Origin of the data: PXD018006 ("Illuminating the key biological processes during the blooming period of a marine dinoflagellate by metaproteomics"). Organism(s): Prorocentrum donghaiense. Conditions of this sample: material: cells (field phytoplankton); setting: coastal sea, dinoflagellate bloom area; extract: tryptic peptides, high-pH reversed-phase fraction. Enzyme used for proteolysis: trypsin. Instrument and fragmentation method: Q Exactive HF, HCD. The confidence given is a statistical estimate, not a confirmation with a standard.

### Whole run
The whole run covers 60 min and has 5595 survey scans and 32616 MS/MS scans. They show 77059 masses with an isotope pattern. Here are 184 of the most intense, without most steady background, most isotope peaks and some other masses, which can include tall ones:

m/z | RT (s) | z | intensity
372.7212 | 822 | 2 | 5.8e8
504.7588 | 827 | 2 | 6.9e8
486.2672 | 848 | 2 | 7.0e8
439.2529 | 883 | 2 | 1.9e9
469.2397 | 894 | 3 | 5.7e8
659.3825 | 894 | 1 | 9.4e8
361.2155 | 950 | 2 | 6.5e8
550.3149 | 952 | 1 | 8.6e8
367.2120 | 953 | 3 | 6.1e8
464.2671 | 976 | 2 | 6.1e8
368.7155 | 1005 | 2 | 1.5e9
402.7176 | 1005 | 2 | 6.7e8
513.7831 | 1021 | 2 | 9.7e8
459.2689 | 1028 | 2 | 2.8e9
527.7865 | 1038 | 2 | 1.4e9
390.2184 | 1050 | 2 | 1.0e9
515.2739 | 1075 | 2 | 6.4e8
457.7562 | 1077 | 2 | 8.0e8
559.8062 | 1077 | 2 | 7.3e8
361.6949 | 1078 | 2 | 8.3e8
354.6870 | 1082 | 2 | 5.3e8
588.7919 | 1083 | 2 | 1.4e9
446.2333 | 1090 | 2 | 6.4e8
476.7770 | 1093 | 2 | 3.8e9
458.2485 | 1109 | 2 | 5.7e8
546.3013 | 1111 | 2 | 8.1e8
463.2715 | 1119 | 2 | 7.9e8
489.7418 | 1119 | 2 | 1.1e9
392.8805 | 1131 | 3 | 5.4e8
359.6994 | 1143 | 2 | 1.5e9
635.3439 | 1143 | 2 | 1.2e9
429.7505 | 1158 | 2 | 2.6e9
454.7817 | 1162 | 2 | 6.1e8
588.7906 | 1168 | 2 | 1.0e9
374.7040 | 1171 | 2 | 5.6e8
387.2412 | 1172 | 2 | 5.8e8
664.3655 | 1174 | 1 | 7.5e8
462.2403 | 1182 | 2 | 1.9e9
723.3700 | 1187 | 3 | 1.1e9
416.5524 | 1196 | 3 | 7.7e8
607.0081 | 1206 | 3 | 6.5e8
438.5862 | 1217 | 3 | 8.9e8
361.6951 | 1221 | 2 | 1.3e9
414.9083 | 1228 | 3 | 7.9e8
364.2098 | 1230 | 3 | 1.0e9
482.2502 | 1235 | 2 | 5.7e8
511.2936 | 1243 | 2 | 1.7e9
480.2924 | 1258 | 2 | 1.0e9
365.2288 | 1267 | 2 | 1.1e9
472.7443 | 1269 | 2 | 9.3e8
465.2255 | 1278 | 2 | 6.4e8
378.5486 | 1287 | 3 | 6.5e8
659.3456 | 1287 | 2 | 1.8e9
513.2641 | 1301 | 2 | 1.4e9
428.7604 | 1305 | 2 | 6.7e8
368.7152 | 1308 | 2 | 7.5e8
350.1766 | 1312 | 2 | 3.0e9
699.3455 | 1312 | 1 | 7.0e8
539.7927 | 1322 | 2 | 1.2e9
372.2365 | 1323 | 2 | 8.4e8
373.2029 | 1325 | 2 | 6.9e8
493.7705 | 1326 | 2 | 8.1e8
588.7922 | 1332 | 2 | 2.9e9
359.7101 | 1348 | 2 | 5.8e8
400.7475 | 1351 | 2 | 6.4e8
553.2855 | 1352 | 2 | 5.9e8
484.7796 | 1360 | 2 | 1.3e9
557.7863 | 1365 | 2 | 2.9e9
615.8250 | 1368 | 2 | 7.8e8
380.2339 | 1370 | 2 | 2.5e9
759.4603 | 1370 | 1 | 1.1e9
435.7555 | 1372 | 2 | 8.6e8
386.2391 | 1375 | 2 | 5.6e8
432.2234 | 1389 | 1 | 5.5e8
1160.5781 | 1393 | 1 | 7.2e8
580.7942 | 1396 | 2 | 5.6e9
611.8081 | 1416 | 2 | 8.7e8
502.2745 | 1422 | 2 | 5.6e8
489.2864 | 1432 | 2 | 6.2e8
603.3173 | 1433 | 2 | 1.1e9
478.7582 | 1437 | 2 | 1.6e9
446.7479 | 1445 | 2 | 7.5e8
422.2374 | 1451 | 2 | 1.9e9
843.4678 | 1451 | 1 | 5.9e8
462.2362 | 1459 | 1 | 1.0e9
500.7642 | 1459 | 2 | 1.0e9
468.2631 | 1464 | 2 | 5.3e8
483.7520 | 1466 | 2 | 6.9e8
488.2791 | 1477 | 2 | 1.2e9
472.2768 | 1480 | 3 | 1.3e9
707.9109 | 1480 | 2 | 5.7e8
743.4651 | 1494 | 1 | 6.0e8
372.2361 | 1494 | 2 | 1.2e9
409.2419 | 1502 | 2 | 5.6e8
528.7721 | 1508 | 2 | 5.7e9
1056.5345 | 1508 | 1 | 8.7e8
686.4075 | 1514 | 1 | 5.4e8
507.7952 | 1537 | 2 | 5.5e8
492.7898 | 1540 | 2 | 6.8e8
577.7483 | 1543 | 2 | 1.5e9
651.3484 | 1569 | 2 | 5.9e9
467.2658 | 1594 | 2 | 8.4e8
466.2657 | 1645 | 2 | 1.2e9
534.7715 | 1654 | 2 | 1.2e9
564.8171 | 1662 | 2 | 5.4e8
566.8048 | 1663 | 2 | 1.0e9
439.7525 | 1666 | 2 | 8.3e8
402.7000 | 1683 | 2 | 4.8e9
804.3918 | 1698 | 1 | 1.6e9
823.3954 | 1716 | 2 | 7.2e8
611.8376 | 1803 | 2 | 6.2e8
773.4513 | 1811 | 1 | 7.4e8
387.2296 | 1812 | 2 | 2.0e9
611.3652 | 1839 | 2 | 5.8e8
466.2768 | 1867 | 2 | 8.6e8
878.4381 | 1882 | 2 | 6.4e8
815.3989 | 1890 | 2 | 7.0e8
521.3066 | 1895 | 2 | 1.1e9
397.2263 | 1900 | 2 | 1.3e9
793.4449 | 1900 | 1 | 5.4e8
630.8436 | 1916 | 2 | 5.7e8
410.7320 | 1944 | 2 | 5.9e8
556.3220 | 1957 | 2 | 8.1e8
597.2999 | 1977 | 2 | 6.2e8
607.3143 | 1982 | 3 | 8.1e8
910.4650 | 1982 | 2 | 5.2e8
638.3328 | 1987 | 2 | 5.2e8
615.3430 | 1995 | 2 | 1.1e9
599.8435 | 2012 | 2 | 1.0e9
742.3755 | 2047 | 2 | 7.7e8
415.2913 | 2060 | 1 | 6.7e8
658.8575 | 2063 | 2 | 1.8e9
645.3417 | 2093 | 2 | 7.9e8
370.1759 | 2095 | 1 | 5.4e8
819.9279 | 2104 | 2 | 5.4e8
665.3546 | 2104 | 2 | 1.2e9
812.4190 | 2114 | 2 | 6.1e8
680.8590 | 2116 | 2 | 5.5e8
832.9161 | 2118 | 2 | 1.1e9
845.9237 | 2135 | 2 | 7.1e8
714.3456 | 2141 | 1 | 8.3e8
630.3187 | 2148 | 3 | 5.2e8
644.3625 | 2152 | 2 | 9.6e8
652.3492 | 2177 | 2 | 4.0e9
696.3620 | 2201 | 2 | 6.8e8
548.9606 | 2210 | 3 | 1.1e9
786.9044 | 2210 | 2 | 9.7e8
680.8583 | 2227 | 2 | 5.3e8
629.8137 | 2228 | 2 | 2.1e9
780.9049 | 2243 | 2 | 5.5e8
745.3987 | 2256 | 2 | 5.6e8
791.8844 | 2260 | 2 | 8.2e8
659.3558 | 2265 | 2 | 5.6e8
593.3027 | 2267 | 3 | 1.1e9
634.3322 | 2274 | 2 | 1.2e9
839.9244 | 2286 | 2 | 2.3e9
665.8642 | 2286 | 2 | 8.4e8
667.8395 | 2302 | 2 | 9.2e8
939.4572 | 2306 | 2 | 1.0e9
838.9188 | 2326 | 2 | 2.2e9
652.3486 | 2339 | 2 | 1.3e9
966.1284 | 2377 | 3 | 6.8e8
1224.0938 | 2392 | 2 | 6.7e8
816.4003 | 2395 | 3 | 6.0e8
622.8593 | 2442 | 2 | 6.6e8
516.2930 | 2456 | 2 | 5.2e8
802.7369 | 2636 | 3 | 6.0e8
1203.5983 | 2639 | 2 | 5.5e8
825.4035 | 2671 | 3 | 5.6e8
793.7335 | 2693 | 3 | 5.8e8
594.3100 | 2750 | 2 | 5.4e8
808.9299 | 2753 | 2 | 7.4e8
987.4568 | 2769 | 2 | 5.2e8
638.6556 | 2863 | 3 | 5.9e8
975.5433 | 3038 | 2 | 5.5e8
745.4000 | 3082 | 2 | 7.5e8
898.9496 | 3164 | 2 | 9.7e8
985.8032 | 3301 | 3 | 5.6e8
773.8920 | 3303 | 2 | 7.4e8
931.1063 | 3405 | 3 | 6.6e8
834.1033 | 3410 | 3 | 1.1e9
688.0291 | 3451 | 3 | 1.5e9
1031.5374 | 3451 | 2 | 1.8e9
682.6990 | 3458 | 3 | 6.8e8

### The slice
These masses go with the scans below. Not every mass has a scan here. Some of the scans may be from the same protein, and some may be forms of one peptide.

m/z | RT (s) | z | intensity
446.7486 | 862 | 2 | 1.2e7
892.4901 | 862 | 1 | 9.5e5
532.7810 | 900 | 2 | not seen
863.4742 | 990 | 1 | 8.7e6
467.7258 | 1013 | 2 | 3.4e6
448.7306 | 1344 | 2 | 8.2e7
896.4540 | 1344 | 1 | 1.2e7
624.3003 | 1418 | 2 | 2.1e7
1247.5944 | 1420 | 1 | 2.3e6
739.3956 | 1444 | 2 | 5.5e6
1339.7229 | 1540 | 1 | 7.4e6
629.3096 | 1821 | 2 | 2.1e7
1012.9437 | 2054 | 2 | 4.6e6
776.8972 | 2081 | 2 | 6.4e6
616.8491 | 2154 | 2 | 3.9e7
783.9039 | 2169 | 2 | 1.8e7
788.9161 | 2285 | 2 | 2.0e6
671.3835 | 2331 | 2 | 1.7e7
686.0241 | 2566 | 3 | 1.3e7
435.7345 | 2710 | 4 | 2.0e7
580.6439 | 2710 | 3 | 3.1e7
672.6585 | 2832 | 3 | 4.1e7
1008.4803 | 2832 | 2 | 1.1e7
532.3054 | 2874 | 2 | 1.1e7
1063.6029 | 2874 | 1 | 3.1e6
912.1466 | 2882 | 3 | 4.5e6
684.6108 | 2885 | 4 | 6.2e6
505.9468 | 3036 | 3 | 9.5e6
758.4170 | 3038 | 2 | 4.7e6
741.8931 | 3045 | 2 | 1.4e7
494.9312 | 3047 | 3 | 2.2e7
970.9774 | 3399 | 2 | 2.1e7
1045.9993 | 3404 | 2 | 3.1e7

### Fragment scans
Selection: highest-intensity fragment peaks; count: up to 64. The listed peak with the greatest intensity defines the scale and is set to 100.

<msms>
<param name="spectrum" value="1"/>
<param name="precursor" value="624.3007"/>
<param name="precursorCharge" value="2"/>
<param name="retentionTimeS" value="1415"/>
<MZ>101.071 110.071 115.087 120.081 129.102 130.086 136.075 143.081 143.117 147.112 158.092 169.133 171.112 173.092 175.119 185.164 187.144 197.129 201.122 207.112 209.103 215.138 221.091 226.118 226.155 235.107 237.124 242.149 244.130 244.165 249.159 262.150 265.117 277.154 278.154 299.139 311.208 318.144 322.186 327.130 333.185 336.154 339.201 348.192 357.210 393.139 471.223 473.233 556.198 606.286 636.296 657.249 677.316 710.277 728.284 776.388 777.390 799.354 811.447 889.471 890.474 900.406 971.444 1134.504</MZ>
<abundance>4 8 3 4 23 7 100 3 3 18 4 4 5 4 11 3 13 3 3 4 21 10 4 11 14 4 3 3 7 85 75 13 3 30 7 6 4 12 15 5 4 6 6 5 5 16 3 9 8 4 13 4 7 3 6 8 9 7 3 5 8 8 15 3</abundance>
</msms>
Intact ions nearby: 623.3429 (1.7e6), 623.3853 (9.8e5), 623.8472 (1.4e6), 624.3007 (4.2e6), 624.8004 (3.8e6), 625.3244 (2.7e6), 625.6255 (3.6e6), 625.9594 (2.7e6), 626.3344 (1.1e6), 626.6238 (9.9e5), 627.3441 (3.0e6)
Fragment annotation: 147.112 (y1), 244.165 (y2), 473.233 (y5), 237.124 (y5²⁺), 636.296 (y6), 799.354 (y7), 900.406 (y8), 971.444 (y9), 1134.504 (y10), 277.154 (b2), 348.192 (b3), 129.102 (y1-H2O), 130.086 (y1-NH3), 226.155 (y2-H2O), 249.159 (a2), 173.092 (int. AT), 207.112 (int. YA-CO), 221.091 (int. YG), 235.107 (int. YA), 265.117 (int. TY), 299.139 (int. YY-CO), 318.144 (int. YAT-H2O), 327.130 (int. YY), 336.154 (int. YAT), 393.139 (int. YGGD), 136.075 (Y immonium)
What it could be:
- LYATYYGGDPK (confidence 99%)
Likely also present: AATIIVATGADSR [z=2] - 143.081 (b2), 175.119 (y1), 244.130 (b3), 262.150 (y2), 357.210 (b4), 606.286 (y6), 677.316 (y7), 776.388 (y8), 889.471 (y9)

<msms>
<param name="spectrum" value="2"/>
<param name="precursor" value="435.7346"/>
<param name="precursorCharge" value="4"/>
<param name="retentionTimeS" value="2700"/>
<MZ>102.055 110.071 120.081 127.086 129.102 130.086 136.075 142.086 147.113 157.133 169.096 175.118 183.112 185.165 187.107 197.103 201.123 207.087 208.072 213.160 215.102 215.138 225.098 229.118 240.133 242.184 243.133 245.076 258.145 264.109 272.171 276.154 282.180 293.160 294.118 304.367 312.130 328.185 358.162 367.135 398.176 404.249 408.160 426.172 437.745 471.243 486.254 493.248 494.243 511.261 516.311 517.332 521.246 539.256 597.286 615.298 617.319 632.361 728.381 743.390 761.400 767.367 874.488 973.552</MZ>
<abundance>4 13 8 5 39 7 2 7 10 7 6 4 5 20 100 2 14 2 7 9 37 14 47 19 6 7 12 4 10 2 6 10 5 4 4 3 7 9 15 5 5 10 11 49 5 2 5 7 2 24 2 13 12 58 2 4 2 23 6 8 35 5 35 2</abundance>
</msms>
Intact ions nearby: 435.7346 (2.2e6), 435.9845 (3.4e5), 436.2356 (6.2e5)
Fragment annotation: 147.113 (y1), 276.154 (y2), 404.249 (y3), 517.332 (y4), 632.361 (y5), 761.400 (y6), 874.488 (y7), 437.745 (y7²⁺), 973.552 (y8), 225.098 (b2), 312.130 (b3), 426.172 (b5), 539.256 (b6), 767.367 (b8), 129.102 (y1-H2O), 130.086 (y1-NH3), 258.145 (y2-H2O), 743.390 (y6-H2O), 207.087 (b2-H2O), 294.118 (b3-H2O), 408.160 (b5-H2O), 521.246 (b6-H2O), 197.103 (a2), 398.176 (a5), 511.261 (a6), 185.165 (int. VL-CO), 187.107 (int. DV-CO), 201.123 (int. LD-CO), 213.160 (int. VL), 215.102 (int. DV), 215.138 (int. LE-CO), 229.118 (int. LD), 242.184 (int. LK), 243.133 (int. LE), 245.076 (int. ED), 328.185 (int. LDV), 358.162 (int. LED), 471.243 (int. LEDL), 486.254 (int. EDLK), 102.055 (E immonium), 110.071 (H immonium)
What it could be:
- SHSGGILDVLEDLKEK (confidence 99%)

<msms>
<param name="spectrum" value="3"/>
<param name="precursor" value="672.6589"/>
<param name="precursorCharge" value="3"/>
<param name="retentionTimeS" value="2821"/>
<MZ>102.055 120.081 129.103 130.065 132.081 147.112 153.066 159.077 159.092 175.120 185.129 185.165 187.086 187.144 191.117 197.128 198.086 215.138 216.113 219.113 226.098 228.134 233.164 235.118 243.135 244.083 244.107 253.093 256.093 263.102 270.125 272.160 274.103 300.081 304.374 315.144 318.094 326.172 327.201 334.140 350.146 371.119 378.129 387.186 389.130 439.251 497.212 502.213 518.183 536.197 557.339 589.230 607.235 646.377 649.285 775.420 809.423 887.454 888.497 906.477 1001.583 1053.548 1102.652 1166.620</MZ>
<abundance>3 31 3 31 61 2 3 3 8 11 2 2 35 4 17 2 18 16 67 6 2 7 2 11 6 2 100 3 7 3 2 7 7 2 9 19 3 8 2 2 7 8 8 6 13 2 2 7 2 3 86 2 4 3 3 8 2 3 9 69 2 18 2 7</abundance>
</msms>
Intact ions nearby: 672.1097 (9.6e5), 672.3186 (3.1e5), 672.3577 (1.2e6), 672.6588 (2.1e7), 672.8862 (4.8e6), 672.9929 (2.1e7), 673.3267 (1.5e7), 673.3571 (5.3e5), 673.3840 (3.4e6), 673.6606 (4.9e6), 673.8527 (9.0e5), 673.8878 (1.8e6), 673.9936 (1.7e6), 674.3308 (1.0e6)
Fragment annotation: 175.120 (y1), 557.339 (y5), 809.423 (y7), 906.477 (y8), 1053.548 (y9), 1166.620 (y10), 244.107 (b2), 315.144 (b3), 226.098 (b2-H2O), 216.113 (a2), 159.077 (int. SA), 185.129 (int. AL), 191.117 (int. AF-CO), 219.113 (int. AF), 235.118 (int. PH), 253.093 (int. HD), 256.093 (int. DSA-H2O), 263.102 (int. FD), 272.160 (int. SAL), 274.103 (int. DSA), 300.081 (int. DDS-H2O), 318.094 (int. DDS), 334.140 (int. AFD), 350.146 (int. PHD), 378.129 (int. FDD), 387.186 (int. DSAL), 389.130 (int. DDSA), 497.212 (int. FPHD), 120.081 (F immonium), 159.092 (W immonium)
What it could be:
- GWAFDDSALFPHDPSVVR (confidence 90%)
Likely also present: ELTLLEASELVK [z=2] - 147.112 (y1), 243.135 (b2), 646.377 (y6), 775.420 (y7), 888.497 (y8), 1001.583 (y9)

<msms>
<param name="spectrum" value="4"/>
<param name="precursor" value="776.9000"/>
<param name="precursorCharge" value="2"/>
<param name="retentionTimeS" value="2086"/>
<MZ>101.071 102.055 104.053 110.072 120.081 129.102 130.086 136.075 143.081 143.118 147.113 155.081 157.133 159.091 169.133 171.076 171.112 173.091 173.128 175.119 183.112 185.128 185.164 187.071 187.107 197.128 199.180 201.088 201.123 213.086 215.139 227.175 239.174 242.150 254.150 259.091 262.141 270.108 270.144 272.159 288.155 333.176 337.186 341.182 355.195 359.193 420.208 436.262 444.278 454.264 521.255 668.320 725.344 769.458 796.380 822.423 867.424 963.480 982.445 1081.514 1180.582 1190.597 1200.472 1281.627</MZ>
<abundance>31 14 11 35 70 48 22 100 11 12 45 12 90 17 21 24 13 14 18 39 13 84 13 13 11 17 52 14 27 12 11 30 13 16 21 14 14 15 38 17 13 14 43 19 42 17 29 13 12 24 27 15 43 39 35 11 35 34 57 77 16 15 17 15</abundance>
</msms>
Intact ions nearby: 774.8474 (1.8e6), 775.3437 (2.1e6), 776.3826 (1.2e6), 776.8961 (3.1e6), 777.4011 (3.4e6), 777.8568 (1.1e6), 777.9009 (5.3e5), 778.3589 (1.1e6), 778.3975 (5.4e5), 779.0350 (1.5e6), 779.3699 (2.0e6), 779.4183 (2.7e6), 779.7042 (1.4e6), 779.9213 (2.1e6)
Fragment annotation: 147.113 (y1), 262.141 (y2), 333.176 (y3), 420.208 (y4), 521.255 (y5), 668.320 (y6), 725.344 (y7), 796.380 (y8), 867.424 (y9), 982.445 (y10), 1081.514 (y11), 1180.582 (y12), 1281.627 (y13), 185.128 (b2), 272.159 (b3), 129.102 (y1-H2O), 130.086 (y1-NH3), 254.150 (b3-H2O), 355.195 (b4-H2O), 454.264 (b5-H2O), 157.133 (a2), 143.081 (int. AA), 173.128 (int. LS-CO), 183.112 (int. LS-H2O), 187.071 (int. DA), 201.123 (int. LS), 270.144 (int. STV-H2O), 288.155 (int. STV), 120.081 (F immonium)
What it could be:
- ALSTVVDAAGFTSADK (confidence 99%)

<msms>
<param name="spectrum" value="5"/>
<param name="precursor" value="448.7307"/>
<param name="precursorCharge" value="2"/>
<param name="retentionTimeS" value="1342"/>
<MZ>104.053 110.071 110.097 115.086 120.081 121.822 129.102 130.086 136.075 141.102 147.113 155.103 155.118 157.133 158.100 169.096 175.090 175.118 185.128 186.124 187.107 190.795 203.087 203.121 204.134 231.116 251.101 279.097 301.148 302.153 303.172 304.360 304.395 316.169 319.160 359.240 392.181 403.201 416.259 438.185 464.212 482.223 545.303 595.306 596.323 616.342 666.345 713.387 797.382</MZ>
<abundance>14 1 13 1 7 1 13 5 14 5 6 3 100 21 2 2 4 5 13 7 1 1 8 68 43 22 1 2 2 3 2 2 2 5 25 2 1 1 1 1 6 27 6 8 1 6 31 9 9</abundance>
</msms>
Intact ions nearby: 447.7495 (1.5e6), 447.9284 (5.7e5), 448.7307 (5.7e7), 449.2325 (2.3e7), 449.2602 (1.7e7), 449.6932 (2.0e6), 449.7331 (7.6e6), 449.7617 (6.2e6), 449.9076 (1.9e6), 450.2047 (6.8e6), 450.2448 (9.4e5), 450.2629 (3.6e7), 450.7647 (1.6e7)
Fragment annotation: 147.113 (y1), 204.134 (y2), 319.160 (y3), 482.223 (y4), 595.306 (y5), 666.345 (y6), 797.382 (y7), 231.116 (b2), 302.153 (b3), 129.102 (y1-H2O), 130.086 (y1-NH3), 186.124 (y2-H2O), 187.107 (y2-NH3), 301.148 (y3-H2O), 464.212 (y4-H2O), 203.121 (a2), 157.133 (int. AI-CO), 185.128 (int. AI), 251.101 (int. YD-CO), 279.097 (int. YD), 316.169 (int. MAI), 392.181 (int. IYD), 104.053 (M immonium), 136.075 (Y immonium)
What it could be:
- VMAIYDGK (confidence 99%)

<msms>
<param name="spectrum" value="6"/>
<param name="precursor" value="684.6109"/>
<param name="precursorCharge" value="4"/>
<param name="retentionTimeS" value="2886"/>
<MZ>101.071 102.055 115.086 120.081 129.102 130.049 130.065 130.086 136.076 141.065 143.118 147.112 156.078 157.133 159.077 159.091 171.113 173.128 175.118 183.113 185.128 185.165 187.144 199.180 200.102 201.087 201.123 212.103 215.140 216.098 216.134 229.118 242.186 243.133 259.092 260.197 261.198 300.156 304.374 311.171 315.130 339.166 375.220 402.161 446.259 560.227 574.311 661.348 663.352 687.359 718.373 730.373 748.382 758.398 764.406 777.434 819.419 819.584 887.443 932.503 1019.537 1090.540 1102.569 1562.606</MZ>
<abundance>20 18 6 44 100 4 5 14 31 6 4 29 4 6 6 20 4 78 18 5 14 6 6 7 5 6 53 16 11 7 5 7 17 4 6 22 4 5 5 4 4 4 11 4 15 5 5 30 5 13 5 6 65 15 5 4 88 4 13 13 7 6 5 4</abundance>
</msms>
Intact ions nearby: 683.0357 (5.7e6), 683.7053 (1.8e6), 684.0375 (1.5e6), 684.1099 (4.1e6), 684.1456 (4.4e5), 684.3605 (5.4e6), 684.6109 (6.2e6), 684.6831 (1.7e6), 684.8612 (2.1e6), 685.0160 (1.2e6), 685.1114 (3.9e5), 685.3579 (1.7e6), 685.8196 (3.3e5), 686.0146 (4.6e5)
Fragment annotation: 147.112 (y1), 260.197 (y2), 375.220 (y3), 446.259 (y4), 574.311 (y5), 661.348 (y6), 748.382 (y7), 819.419 (y8), 932.503 (y9), 1019.537 (y10), 242.186 (b2), 687.359 (b7), 758.398 (b8), 887.443 (b9), 1102.569 (b11), 730.373 (b14²⁺), 129.102 (y1-H2O), 130.086 (y1-NH3), 300.156 (b6-NH3²⁺), 315.130 (int. QAD), 402.161 (int. SQAD), 101.071 (Q immonium), 102.055 (E immonium)
What it could be:
- LKSDATAAESKVEELAASIASSQADLK at M+2 (confidence 99%)

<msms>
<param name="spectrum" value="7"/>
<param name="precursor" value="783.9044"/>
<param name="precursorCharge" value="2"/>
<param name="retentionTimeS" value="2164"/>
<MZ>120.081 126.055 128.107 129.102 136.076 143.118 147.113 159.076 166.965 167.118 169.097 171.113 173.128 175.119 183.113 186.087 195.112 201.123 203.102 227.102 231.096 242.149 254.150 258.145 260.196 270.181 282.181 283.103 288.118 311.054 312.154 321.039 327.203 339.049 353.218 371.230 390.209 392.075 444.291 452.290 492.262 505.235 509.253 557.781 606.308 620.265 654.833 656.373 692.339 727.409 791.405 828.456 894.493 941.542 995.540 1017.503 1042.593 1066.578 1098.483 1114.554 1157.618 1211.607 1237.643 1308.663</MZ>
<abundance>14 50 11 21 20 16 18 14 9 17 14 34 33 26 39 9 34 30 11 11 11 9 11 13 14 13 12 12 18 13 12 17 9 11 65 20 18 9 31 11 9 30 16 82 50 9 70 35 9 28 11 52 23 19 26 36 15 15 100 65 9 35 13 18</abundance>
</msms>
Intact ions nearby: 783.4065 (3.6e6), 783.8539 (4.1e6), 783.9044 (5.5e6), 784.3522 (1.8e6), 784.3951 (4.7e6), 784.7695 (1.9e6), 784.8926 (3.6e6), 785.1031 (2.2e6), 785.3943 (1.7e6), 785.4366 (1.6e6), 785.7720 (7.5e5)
Fragment annotation: 175.119 (y1), 492.262 (y4), 692.339 (y6), 791.405 (y7), 1017.503 (y9), 509.253 (y9²⁺), 1114.554 (y10), 557.781 (y10²⁺), 1211.607 (y11), 606.308 (y11²⁺), 1308.663 (y12), 654.833 (y12²⁺), 159.076 (b2), 258.145 (b3), 254.150 (int. GVP)
What it could be:
- TGVPPPPEVAEVMSR at M+1 (confidence 99%)

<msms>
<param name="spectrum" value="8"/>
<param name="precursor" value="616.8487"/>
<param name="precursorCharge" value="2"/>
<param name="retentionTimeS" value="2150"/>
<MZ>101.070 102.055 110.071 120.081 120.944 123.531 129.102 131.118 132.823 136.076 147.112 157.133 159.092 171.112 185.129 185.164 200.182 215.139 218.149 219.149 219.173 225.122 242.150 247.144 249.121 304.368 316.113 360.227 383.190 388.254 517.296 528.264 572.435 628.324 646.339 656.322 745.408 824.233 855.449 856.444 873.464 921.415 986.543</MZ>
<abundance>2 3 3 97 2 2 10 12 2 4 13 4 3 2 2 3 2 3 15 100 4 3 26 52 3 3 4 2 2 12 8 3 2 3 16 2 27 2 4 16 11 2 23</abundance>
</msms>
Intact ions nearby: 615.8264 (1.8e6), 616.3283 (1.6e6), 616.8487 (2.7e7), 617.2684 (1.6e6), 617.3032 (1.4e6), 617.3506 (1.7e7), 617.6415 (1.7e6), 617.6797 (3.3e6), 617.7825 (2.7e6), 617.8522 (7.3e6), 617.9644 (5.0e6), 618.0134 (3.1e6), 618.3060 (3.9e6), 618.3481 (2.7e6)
Fragment annotation: 147.112 (y1), 218.149 (y2), 388.254 (y4), 517.296 (y5), 646.339 (y6), 745.408 (y7), 873.464 (y8), 986.543 (y9), 247.144 (b2), 360.227 (b3), 129.102 (y1-H2O), 628.324 (y6-H2O), 855.449 (y8-H2O), 856.444 (y8-NH3), 219.149 (a2), 157.133 (int. IA-CO), 171.112 (int. GI), 185.129 (int. IA), 242.150 (int. LQ), 316.113 (int. EEG), 101.070 (Q immonium), 102.055 (E immonium), 120.081 (F immonium)
What it could be:
- FVLQVEEGIAK (confidence 99%)

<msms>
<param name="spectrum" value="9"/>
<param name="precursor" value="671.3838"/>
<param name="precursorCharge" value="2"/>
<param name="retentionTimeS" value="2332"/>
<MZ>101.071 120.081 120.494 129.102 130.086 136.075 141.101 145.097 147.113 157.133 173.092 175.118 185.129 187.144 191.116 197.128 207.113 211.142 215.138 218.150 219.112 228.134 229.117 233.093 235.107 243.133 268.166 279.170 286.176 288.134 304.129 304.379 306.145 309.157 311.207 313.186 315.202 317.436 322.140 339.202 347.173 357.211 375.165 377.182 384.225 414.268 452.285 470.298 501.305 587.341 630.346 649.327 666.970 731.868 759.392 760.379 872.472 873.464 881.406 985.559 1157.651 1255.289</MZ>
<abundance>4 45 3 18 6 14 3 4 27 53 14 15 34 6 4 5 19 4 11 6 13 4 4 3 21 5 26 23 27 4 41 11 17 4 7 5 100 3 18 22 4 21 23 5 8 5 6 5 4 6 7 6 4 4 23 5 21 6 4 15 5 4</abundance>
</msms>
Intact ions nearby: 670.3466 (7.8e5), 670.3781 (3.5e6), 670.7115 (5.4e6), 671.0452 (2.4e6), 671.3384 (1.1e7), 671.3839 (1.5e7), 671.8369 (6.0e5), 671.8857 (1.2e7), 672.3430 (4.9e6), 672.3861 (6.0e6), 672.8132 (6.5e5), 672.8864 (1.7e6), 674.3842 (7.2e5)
Fragment annotation: 147.113 (y1), 218.150 (y2), 315.202 (y3), 414.268 (y4), 501.305 (y5), 630.346 (y6), 759.392 (y7), 872.472 (y8), 985.559 (y9), 1157.651 (y11), 185.129 (b2), 286.176 (b3), 357.211 (b4), 470.298 (b5), 129.102 (y1-H2O), 130.086 (y1-NH3), 268.166 (b3-H2O), 339.202 (b4-H2O), 452.285 (b5-H2O), 157.133 (a2), 145.097 (int. TA-CO), 173.092 (int. TA), 187.144 (int. LT-CO), 197.128 (int. VP), 215.138 (int. LT), 243.133 (int. LE)
What it could be:
- ALTALLEESVPAK (confidence 99%)

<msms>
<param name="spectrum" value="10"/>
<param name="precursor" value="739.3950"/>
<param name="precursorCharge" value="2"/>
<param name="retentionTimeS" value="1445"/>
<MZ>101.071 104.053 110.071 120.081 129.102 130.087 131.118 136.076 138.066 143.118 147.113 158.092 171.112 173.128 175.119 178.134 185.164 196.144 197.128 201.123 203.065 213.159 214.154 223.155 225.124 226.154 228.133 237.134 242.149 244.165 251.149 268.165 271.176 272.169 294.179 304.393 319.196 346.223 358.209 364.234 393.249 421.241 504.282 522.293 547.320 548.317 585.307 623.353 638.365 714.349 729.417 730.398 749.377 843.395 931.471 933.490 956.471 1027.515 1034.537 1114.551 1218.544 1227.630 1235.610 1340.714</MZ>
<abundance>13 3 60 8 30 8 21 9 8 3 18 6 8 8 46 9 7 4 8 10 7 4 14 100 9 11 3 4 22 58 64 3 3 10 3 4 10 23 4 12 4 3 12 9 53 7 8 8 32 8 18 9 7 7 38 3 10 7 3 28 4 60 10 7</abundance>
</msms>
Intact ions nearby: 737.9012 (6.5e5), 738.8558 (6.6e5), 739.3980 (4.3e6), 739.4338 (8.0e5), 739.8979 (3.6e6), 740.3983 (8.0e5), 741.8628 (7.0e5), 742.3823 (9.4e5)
Fragment annotation: 175.119 (y1), 272.169 (y2), 585.307 (y5), 714.349 (y6), 843.395 (y7), 956.471 (y8), 1027.515 (y9), 1114.551 (y10), 1227.630 (y11), 1340.714 (y12), 251.149 (b2), 364.234 (b3), 158.092 (y1-NH3), 346.223 (b3-H2O), 223.155 (a2), 173.128 (int. IS-CO), 201.123 (int. IS), 101.071 (Q immonium), 110.071 (H immonium)
What it could be:
- HIISALEEAQNPR (confidence 99%)

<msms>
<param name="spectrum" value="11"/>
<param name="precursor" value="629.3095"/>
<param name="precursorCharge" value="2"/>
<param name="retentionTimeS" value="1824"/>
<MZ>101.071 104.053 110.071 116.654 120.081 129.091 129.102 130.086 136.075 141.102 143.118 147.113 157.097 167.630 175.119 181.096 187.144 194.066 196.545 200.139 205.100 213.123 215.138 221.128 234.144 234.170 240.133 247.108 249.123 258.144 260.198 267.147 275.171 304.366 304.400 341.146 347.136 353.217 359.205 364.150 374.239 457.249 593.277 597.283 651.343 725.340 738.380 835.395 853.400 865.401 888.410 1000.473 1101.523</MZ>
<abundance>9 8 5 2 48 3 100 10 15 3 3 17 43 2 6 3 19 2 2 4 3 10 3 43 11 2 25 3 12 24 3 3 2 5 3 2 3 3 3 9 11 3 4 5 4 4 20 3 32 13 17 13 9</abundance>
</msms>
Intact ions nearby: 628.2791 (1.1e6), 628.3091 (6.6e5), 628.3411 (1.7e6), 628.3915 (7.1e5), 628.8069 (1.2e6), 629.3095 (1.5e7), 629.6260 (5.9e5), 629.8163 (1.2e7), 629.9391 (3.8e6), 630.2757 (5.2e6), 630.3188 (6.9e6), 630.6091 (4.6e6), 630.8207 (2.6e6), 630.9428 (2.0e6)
Fragment annotation: 147.113 (y1), 260.198 (y2), 374.239 (y3), 651.343 (y6), 738.380 (y7), 853.400 (y8), 1000.473 (y9), 1101.523 (y10), 157.097 (b2), 258.144 (b3), 130.086 (y1-NH3), 835.395 (y8-H2O), 240.133 (b3-H2O), 129.102 (a2), 221.128 (int. TF-CO), 249.123 (int. TF), 364.150 (int. TFD), 120.081 (F immonium), 136.075 (Y immonium)
What it could be:
- GVTFDSGGYNLK (confidence 99%)

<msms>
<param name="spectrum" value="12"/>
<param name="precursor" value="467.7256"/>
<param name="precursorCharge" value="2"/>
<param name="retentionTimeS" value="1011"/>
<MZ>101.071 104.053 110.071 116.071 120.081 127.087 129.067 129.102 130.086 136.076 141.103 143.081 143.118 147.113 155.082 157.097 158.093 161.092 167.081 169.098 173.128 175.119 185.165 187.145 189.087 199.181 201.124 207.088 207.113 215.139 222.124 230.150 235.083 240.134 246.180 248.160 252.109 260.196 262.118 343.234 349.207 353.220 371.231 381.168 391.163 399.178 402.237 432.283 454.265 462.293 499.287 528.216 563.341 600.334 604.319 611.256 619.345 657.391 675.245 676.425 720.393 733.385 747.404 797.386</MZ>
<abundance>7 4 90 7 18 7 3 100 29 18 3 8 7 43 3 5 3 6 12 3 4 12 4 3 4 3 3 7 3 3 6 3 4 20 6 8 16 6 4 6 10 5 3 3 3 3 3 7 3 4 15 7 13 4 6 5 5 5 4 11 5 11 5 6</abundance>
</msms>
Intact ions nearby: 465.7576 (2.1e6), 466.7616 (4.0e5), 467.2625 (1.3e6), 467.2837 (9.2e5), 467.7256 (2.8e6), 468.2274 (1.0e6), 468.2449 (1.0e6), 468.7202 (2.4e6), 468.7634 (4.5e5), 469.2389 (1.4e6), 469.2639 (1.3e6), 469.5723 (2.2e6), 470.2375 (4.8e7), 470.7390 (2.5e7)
Fragment annotation: 147.113 (y1), 260.196 (y2), 797.386 (y6), 252.109 (b2), 129.102 (y1-H2O), 130.086 (y1-NH3), 235.083 (b2-NH3), 104.053 (M immonium), 110.071 (H immonium), 136.076 (Y immonium)
What it could be:
- HNYEMLK (confidence 90%)

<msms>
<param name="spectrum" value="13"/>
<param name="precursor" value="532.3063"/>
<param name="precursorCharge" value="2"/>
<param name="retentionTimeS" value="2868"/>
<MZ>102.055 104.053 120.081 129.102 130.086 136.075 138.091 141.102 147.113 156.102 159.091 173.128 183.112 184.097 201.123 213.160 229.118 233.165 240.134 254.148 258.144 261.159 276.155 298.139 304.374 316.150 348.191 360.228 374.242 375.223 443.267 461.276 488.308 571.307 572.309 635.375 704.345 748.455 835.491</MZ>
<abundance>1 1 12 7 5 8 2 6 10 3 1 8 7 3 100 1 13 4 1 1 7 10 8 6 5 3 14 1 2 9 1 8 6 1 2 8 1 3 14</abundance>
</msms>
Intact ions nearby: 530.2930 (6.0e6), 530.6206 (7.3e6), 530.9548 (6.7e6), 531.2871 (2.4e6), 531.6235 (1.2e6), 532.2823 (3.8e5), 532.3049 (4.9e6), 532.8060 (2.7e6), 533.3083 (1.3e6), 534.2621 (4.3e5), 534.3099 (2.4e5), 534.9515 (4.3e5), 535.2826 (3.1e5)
Fragment annotation: 147.113 (y1), 276.155 (y2), 375.223 (y3), 488.308 (y4), 635.375 (y5), 748.455 (y6), 835.491 (y7), 229.118 (b2), 316.150 (b3), 129.102 (y1-H2O), 130.086 (y1-NH3), 258.144 (y2-H2O), 298.139 (b3-H2O), 201.123 (a2), 213.160 (int. LV), 233.165 (int. LF-CO), 261.159 (int. LF), 348.191 (int. SLF), 360.228 (int. FLV), 374.242 (int. LFL), 461.276 (int. LSLF), 102.055 (E immonium), 120.081 (F immonium)
What it could be:
- DLSLFLVEK (confidence 99%)

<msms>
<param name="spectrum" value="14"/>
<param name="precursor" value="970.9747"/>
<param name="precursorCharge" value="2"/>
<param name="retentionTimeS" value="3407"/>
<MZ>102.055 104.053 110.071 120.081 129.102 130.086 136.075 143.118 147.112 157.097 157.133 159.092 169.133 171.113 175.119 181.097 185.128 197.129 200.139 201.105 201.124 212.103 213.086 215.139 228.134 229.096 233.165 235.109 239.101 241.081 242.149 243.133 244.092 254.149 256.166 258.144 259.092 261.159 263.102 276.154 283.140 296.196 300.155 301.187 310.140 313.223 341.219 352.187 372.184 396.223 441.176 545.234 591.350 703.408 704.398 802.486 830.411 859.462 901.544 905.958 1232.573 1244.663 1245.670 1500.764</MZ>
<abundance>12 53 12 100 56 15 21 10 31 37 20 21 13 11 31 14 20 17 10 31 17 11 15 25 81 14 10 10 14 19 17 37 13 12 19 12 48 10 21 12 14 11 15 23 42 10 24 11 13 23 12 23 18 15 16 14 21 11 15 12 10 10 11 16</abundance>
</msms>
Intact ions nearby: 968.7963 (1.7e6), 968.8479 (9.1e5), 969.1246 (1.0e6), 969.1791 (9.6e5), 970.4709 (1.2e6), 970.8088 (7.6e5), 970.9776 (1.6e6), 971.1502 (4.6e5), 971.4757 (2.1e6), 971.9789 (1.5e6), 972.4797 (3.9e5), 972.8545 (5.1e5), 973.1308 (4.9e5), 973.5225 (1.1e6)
Fragment annotation: 147.112 (y1), 276.154 (y2), 1500.764 (y12), 229.096 (b2), 441.176 (b4), 129.102 (y1-H2O), 130.086 (y1-NH3), 258.144 (y2-H2O), 201.105 (a2), 102.055 (E immonium), 104.053 (M immonium), 159.092 (W immonium)
What it could be:
- MPPDPVVLMQEWLEEK (confidence 90%)

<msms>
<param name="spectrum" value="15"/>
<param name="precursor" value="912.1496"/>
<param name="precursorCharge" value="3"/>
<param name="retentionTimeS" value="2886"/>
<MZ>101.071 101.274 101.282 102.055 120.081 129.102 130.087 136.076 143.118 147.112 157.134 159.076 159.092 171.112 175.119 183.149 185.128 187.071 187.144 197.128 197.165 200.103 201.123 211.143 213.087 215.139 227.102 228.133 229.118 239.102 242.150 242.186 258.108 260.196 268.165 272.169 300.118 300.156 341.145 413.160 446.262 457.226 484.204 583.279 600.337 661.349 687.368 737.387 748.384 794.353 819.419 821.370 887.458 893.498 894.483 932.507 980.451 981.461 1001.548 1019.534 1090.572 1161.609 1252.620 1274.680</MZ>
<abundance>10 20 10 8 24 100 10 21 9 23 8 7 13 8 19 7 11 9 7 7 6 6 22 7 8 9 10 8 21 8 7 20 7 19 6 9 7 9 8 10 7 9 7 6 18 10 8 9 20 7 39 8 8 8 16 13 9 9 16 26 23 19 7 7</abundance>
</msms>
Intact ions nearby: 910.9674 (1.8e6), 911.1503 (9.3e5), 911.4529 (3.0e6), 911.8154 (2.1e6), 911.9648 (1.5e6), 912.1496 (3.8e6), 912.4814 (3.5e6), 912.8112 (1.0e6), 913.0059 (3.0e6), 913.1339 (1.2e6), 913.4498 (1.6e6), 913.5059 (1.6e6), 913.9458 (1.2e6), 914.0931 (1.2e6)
Fragment annotation: 147.112 (y1), 260.196 (y2), 446.262 (y4), 661.349 (y6), 748.384 (y7), 819.419 (y8), 932.507 (y9), 1019.534 (y10), 1090.572 (y11), 1161.609 (y12), 1274.680 (y13), 242.186 (b2), 687.368 (b7), 129.102 (y1-H2O), 130.087 (y1-NH3), 300.156 (b6-NH3²⁺), 101.071 (Q immonium), 102.055 (E immonium)
What it could be:
- LKSDATAAESKVEELAASIASSQADLK at M+1 (confidence 99%)

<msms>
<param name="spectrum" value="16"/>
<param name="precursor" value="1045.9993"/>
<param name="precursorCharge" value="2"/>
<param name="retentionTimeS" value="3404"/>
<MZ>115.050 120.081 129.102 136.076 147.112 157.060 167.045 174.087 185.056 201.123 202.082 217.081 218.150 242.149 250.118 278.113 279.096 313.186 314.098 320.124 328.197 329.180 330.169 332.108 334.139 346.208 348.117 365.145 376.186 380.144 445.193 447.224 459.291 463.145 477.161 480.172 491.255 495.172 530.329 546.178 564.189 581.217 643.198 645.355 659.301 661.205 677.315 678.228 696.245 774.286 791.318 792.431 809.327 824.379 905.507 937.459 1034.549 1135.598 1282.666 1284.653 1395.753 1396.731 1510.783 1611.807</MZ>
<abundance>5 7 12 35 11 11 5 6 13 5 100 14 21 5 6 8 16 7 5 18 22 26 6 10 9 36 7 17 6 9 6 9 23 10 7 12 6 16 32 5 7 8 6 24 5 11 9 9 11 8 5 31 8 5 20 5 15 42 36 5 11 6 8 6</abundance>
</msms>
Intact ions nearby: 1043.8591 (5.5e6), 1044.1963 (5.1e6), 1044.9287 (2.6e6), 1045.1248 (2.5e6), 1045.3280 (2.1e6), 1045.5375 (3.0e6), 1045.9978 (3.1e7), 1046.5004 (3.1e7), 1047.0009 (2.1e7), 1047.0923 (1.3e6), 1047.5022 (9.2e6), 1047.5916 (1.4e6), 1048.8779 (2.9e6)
Fragment annotation: 147.112 (y1), 218.150 (y2), 346.208 (y3), 459.291 (y4), 530.329 (y5), 645.355 (y6), 792.431 (y7), 905.507 (y8), 1034.549 (y9), 1135.598 (y10), 1282.666 (y11), 1395.753 (y12), 1510.783 (y13), 202.082 (b2), 365.145 (b3), 480.172 (b4), 581.217 (b5), 696.245 (b6), 809.327 (b7), 129.102 (y1-H2O), 201.123 (y2-NH3), 328.197 (y3-H2O), 329.180 (y3-NH3), 185.056 (b2-NH3), 348.117 (b3-NH3), 463.145 (b4-NH3), 564.189 (b5-NH3), 791.318 (b7-H2O), 174.087 (a2), 217.081 (int. DT), 242.149 (int. IQ), 250.118 (int. NY-CO), 278.113 (int. NY), 279.096 (int. YD), 313.186 (int. AIQ), 314.098 (int. DTD-H2O), 332.108 (int. DTD), 334.139 (int. FDA), 376.186 (int. DLF), 380.144 (int. YDT), 445.193 (int. DTDL), 447.224 (int. IFDA), 495.172 (int. YDTD), 120.081 (F immonium), 136.076 (Y immonium)
What it could be:
- SNYDTDLFTEIFDAIQAK (confidence 99%)

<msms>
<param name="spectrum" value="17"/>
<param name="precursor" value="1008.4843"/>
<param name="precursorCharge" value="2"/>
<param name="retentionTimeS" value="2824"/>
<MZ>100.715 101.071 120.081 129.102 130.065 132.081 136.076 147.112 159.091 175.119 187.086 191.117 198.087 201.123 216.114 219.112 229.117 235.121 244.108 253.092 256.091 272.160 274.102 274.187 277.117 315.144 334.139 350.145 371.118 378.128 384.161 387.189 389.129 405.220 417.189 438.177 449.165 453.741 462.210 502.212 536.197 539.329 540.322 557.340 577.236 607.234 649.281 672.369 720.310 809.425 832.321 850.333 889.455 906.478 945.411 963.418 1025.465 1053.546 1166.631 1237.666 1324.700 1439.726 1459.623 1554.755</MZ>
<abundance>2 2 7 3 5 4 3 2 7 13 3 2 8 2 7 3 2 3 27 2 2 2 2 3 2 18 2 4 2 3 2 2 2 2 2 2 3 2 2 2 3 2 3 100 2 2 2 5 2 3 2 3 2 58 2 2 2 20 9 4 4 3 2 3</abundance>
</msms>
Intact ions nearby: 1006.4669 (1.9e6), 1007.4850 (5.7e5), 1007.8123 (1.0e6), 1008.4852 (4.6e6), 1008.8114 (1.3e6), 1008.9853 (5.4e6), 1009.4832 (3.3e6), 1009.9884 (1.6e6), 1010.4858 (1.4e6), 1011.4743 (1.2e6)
Same neutral mass as scan 3, in a different charge state and at about the same time. The peaks in common include scan 3's b2, b3, y1, y5, y7, y8, y9 and y10.
Fragment annotation: 175.119 (y1), 274.187 (y2), 557.340 (y5), 672.369 (y6), 809.425 (y7), 906.478 (y8), 1053.546 (y9), 1166.631 (y10), 1237.666 (y11), 1324.700 (y12), 1439.726 (y13), 1554.755 (y14), 244.108 (b2), 315.144 (b3), 462.210 (b4), 577.236 (b5), 850.333 (b8), 963.418 (b9), 1459.623 (b13), 539.329 (y5-H2O), 889.455 (y8-NH3), 832.321 (b8-H2O), 945.411 (b9-H2O), 216.114 (a2), 191.117 (int. AF-CO), 219.112 (int. AF), 235.121 (int. PH), 253.092 (int. HD), 256.091 (int. DSA-H2O), 272.160 (int. SAL), 274.102 (int. DSA), 334.139 (int. AFD), 350.145 (int. PHD), 378.128 (int. FDD), 387.189 (int. DSAL), 389.129 (int. DDSA), 449.165 (int. AFDD), 120.081 (F immonium), 159.091 (W immonium)
What it could be:
- GWAFDDSALFPHDPSVVR (confidence 99%)

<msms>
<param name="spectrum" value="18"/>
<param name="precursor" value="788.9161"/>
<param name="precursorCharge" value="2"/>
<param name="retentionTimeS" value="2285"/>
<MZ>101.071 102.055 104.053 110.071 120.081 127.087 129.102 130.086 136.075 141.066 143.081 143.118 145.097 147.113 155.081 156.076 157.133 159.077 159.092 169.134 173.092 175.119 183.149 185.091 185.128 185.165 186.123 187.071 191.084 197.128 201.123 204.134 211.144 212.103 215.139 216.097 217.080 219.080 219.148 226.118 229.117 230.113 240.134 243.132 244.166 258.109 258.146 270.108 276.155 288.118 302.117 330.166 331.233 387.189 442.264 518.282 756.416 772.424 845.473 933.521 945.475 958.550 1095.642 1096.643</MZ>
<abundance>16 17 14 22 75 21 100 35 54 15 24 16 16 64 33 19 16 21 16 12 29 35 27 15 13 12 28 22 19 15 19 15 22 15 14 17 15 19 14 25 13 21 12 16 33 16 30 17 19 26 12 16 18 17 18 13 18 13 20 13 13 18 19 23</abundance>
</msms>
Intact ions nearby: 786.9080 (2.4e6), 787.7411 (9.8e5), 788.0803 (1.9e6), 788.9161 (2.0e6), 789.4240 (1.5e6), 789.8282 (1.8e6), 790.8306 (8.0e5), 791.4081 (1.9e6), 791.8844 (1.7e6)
Fragment annotation: 147.113 (y1), 845.473 (y7), 958.550 (y8), 219.080 (b2), 129.102 (y1-H2O), 130.086 (y1-NH3), 258.146 (y2-NH3), 302.117 (b3-H2O), 191.084 (a2), 101.071 (Q immonium), 102.055 (E immonium), 104.053 (M immonium)
What it could be:
- SMTADIITLQEVQK (confidence 75%)

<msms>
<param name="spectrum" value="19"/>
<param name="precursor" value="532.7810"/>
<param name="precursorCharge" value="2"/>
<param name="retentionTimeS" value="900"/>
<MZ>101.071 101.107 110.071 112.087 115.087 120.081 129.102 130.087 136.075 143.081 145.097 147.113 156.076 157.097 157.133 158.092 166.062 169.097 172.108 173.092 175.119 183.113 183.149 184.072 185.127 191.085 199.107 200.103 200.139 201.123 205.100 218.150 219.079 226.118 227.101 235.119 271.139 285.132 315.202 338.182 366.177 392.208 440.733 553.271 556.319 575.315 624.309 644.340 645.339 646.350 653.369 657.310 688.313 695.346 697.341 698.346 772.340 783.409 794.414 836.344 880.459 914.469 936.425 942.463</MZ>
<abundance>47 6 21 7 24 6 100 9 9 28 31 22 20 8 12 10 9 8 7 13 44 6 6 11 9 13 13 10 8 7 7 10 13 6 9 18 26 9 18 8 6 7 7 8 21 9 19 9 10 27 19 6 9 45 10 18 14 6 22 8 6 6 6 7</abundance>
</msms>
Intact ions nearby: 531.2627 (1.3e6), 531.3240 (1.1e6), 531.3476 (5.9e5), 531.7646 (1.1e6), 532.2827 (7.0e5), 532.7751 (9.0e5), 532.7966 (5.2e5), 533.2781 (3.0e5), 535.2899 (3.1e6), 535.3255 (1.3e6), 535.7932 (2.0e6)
Fragment annotation: 175.119 (y1), 553.271 (y4), 624.309 (y5), 695.346 (y6), 794.414 (y7), 143.081 (b2), 271.139 (b3), 158.092 (y1-NH3), 115.087 (a2), 101.071 (Q immonium), 112.087 (R-NH3 immonium), 136.075 (Y immonium)
What it could be:
- AAQVAATYNR (confidence 90%)

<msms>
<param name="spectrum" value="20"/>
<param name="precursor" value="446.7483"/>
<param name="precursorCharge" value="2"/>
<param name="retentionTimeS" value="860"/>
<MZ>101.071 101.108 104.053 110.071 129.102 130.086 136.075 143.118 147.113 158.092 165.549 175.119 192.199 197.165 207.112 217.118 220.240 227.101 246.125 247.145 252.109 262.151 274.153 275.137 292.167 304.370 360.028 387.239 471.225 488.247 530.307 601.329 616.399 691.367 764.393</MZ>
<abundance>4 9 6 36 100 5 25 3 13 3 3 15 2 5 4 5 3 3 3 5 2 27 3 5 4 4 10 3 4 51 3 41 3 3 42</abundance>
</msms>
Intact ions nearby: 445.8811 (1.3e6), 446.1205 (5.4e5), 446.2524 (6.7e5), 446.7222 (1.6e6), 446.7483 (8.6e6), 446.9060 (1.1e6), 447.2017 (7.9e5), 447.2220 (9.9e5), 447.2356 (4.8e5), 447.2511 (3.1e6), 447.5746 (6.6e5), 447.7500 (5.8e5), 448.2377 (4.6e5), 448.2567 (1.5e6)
Fragment annotation: 175.119 (y1), 262.151 (y2), 488.247 (y4), 601.329 (y5), 764.393 (y6), 292.167 (b2), 158.092 (y1-NH3), 471.225 (y4-NH3), 274.153 (b2-H2O), 275.137 (b2-NH3), 387.239 (b3-H2O), 101.108 (a1), 227.101 (int. PE), 136.075 (Y immonium)
What it could be:
- KYLPESR (confidence 95%)

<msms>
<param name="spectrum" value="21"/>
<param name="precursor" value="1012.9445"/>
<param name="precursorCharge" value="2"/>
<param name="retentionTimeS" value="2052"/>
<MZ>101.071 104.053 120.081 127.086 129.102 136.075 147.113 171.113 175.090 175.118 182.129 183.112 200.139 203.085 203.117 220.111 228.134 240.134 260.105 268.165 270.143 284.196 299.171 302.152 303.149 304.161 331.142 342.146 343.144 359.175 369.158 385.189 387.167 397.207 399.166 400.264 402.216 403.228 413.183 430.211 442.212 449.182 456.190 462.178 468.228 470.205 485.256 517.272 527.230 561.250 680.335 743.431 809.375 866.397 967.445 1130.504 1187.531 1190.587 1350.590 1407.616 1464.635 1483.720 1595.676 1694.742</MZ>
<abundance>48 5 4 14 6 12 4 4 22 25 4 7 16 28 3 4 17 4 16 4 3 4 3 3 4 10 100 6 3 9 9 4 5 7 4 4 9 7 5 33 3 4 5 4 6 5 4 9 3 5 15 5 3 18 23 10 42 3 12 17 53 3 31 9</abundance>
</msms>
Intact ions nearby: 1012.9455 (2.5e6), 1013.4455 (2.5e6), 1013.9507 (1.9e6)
Fragment annotation: 175.118 (y1), 304.161 (y2), 403.228 (y3), 517.272 (y4), 680.335 (y5), 809.375 (y6), 866.397 (y7), 967.445 (y8), 1130.504 (y9), 1187.531 (y10), 1350.590 (y11), 1407.616 (y12), 1464.635 (y13), 1595.676 (y14), 1694.742 (y15), 203.085 (b2), 331.142 (b3), 430.211 (b4), 561.250 (b5), 413.183 (b4-NH3), 175.090 (a2), 303.149 (a3), 402.216 (a4), 200.139 (int. QV-CO), 228.134 (int. QV), 260.105 (int. MQ), 359.175 (int. MQV), 101.071 (Q immonium), 104.053 (M immonium), 136.075 (Y immonium)
What it could be:
- AMQVMGGYGYTGEYNVER (confidence 99%)

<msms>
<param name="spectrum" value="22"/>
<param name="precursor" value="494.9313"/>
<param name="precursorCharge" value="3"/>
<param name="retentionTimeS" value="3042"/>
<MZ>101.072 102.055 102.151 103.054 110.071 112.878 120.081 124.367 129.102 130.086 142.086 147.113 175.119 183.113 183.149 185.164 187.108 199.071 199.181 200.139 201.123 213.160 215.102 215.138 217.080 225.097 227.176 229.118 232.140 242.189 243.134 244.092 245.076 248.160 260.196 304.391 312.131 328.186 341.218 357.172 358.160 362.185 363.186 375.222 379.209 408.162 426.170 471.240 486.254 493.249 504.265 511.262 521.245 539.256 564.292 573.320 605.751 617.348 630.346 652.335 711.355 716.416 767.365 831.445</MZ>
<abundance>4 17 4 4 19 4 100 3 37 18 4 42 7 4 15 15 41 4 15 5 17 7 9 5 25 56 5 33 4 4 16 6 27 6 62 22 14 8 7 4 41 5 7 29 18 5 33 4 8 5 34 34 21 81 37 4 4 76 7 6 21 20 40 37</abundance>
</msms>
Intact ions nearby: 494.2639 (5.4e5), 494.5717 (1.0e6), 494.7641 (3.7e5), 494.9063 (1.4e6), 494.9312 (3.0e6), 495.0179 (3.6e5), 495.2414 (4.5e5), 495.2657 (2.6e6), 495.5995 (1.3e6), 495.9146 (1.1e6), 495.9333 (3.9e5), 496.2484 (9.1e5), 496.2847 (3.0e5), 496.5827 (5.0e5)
Against scan 2, this peptide measures about 257.14 Da lighter. The peaks in common include that scan's b2, b3, b5, b6, b8 and y1. Shifted by that mass: scan 2's y4 to 260.196 (y2 here), y5 to 375.222 (y3 here), y6 to 504.265 (y4 here), y7 to 617.348 (y5 here), y8 to 716.416 (y6 here).
Fragment annotation: 147.113 (y1), 260.196 (y2), 375.222 (y3), 504.265 (y4), 617.348 (y5), 716.416 (y6), 831.445 (y7), 225.097 (b2), 312.131 (b3), 426.170 (b5), 539.256 (b6), 652.335 (b7), 767.365 (b8), 129.102 (y1-H2O), 130.086 (y1-NH3), 486.254 (y4-H2O), 408.162 (b5-H2O), 521.245 (b6-H2O), 511.262 (a6), 185.164 (int. VL-CO), 187.108 (int. DV-CO), 199.181 (int. IL-CO), 201.123 (int. LD-CO), 213.160 (int. VL), 215.102 (int. DV), 215.138 (int. LE-CO), 217.080 (int. ED-CO), 227.176 (int. IL), 229.118 (int. LD), 243.134 (int. LE), 245.076 (int. ED), 328.186 (int. LDV), 341.218 (int. GGIL), 358.160 (int. LED), 471.240 (int. LEDL), 102.055 (E immonium), 110.071 (H immonium)
What it could be:
- SHSGGILDVLEDLK (confidence 99%)

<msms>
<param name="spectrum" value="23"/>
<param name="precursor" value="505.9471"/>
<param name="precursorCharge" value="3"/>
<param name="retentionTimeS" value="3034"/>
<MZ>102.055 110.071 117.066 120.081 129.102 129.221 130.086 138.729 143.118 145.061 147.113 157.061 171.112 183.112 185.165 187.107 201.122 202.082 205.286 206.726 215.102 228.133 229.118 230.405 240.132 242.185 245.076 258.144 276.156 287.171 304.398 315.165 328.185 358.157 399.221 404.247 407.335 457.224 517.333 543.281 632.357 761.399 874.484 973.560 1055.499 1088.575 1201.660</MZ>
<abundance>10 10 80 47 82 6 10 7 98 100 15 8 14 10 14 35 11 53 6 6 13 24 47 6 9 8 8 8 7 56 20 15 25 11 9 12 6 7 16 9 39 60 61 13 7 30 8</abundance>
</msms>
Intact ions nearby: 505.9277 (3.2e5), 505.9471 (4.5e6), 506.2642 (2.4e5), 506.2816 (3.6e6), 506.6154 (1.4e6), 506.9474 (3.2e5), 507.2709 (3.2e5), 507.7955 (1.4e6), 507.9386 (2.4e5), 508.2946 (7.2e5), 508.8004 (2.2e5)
Compared with scan 2, the neutral mass is about 224.09 Da lighter. Recurring here: scan 2's y1, y2, y3, y4, y5, y6, y7 and y8. Moved by the same mass: that scan's b5 to 202.082 (b3 here), b6 to 315.165 (b4 here), b8 to 543.281 (b6 here).
Fragment annotation: 147.113 (y1), 276.156 (y2), 404.247 (y3), 517.333 (y4), 632.357 (y5), 761.399 (y6), 874.484 (y7), 973.560 (y8), 1088.575 (y9), 1201.660 (y10), 145.061 (b2), 202.082 (b3), 315.165 (b4), 543.281 (b6), 129.102 (y1-H2O), 130.086 (y1-NH3), 258.144 (y2-H2O), 117.066 (a2), 287.171 (a4), 143.118 (int. GI-CO), 171.112 (int. GI), 187.107 (int. DV-CO), 201.122 (int. LD-CO), 215.102 (int. DV), 228.133 (int. GGI), 229.118 (int. LD), 242.185 (int. LK), 245.076 (int. ED), 328.185 (int. LDV), 358.157 (int. LED), 399.221 (int. GILD), 102.055 (E immonium)
What it could be:
- SGGILDVLEDLKEK (confidence 99%)

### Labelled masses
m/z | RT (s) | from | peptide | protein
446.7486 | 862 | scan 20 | KYLPESR | Alanine--tRNA ligase (A0ABN9S382)
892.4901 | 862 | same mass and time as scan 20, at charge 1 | KYLPESR | Alanine--tRNA ligase (A0ABN9S382)
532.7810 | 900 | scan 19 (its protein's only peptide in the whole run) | AAQVAATYNR | EF-hand domain-containing protein (A0ABN9PT08) (rests on one peptide)
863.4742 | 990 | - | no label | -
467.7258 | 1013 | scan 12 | HNYEMLK | Uncharacterized protein (A0ABN9VN08)
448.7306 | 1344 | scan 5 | VMAIYDGK | Alanine--tRNA ligase (A0ABN9S382)
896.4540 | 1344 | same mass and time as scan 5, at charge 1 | VMAIYDGK | Alanine--tRNA ligase (A0ABN9S382)
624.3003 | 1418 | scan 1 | LYATYYGGDPK | Alanine--tRNA ligase (A0ABN9S382)
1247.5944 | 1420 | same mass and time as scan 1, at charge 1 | LYATYYGGDPK | Alanine--tRNA ligase (A0ABN9S382)
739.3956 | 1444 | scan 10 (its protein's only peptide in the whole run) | HIISALEEAQNPR | PUM-HD domain-containing protein (A0ABN9RJS2) (rests on one peptide)
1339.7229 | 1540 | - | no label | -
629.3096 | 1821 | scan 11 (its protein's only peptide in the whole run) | GVTFDSGGYNLK | Cytosol aminopeptidase domain-containing protein (A0ABN9VI89) (rests on one peptide)
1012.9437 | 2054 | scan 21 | AMQVMGGYGYTGEYNVER | Isovaleryl-CoA dehydrogenase (A0ABN9QKQ8)
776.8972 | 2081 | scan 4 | ALSTVVDAAGFTSADK | Uncharacterized protein (A0ABN9VN08)
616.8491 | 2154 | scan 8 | FVLQVEEGIAK | Alanine--tRNA ligase (A0ABN9S382)
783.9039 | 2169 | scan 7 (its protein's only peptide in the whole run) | TGVPPPPEVAEVMSR at M+1 | Uncharacterized protein (A0ABN9Q5F7) (rests on one peptide)
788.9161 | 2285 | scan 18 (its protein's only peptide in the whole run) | SMTADIITLQEVQK (uncertain) | Endonuclease/exonuclease/phosphatase domain-containing protein (A0ABN9YFI1), if the peptide is right (rests on one peptide)
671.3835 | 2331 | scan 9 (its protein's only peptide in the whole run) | ALTALLEESVPAK | RNA helicase (A0ABN9X6U5) (rests on one peptide)
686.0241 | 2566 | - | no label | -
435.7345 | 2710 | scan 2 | SHSGGILDVLEDLKEK | Uncharacterized protein (A0ABN9VN08)
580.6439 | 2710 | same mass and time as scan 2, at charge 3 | SHSGGILDVLEDLKEK | Uncharacterized protein (A0ABN9VN08)
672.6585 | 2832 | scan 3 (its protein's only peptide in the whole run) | GWAFDDSALFPHDPSVVR | SH3 domain-containing protein (A0ABN9T8P0) (rests on one peptide)
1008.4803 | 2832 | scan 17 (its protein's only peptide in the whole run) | GWAFDDSALFPHDPSVVR | SH3 domain-containing protein (A0ABN9T8P0) (rests on one peptide)
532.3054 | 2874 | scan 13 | DLSLFLVEK | Isovaleryl-CoA dehydrogenase (A0ABN9QKQ8)
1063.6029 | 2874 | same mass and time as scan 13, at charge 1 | DLSLFLVEK | Isovaleryl-CoA dehydrogenase (A0ABN9QKQ8)
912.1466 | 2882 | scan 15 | LKSDATAAESKVEELAASIASSQADLK at M+1 | Uncharacterized protein (A0ABN9VN08)
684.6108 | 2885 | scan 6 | LKSDATAAESKVEELAASIASSQADLK at M+2 | Uncharacterized protein (A0ABN9VN08)
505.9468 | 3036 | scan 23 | SGGILDVLEDLKEK | Uncharacterized protein (A0ABN9VN08)
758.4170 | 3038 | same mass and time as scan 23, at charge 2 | SGGILDVLEDLKEK | Uncharacterized protein (A0ABN9VN08)
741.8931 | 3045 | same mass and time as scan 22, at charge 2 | SHSGGILDVLEDLK | Uncharacterized protein (A0ABN9VN08)
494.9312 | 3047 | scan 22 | SHSGGILDVLEDLK | Uncharacterized protein (A0ABN9VN08)
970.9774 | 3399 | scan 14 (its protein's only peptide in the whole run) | MPPDPVVLMQEWLEEK | Uncharacterized protein (A0ABN9RN98) (rests on one peptide)
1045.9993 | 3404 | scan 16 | SNYDTDLFTEIFDAIQAK | Alanine--tRNA ligase (A0ABN9S382)

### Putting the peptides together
- Scans 1, 5, 8, 16 and 20: 5 peptides of Alanine--tRNA ligase (PCOR1329_LOCUS26152, A0ABN9S382, Prorocentrum cordatum). These scans cover residues 175-185, 201-207, 298-315, 543-550 and 772-782 of its 1208 residues.
- Scans 2, 4, 6, 12, 15, 22 and 23: 6 peptides of Uncharacterized protein (PCOR1329_LOCUS59304, A0ABN9VN08, Prorocentrum cordatum). These scans cover residues 44-70, 129-144, 174-189 and 206-212 of its 320 residues.
- Scans 13 and 21: 2 peptides of Isovaleryl-CoA dehydrogenase (PCOR1329_LOCUS12628, A0ABN9QKQ8, Prorocentrum cordatum). These scans cover residues 201-209 and 357-374 of its 408 residues.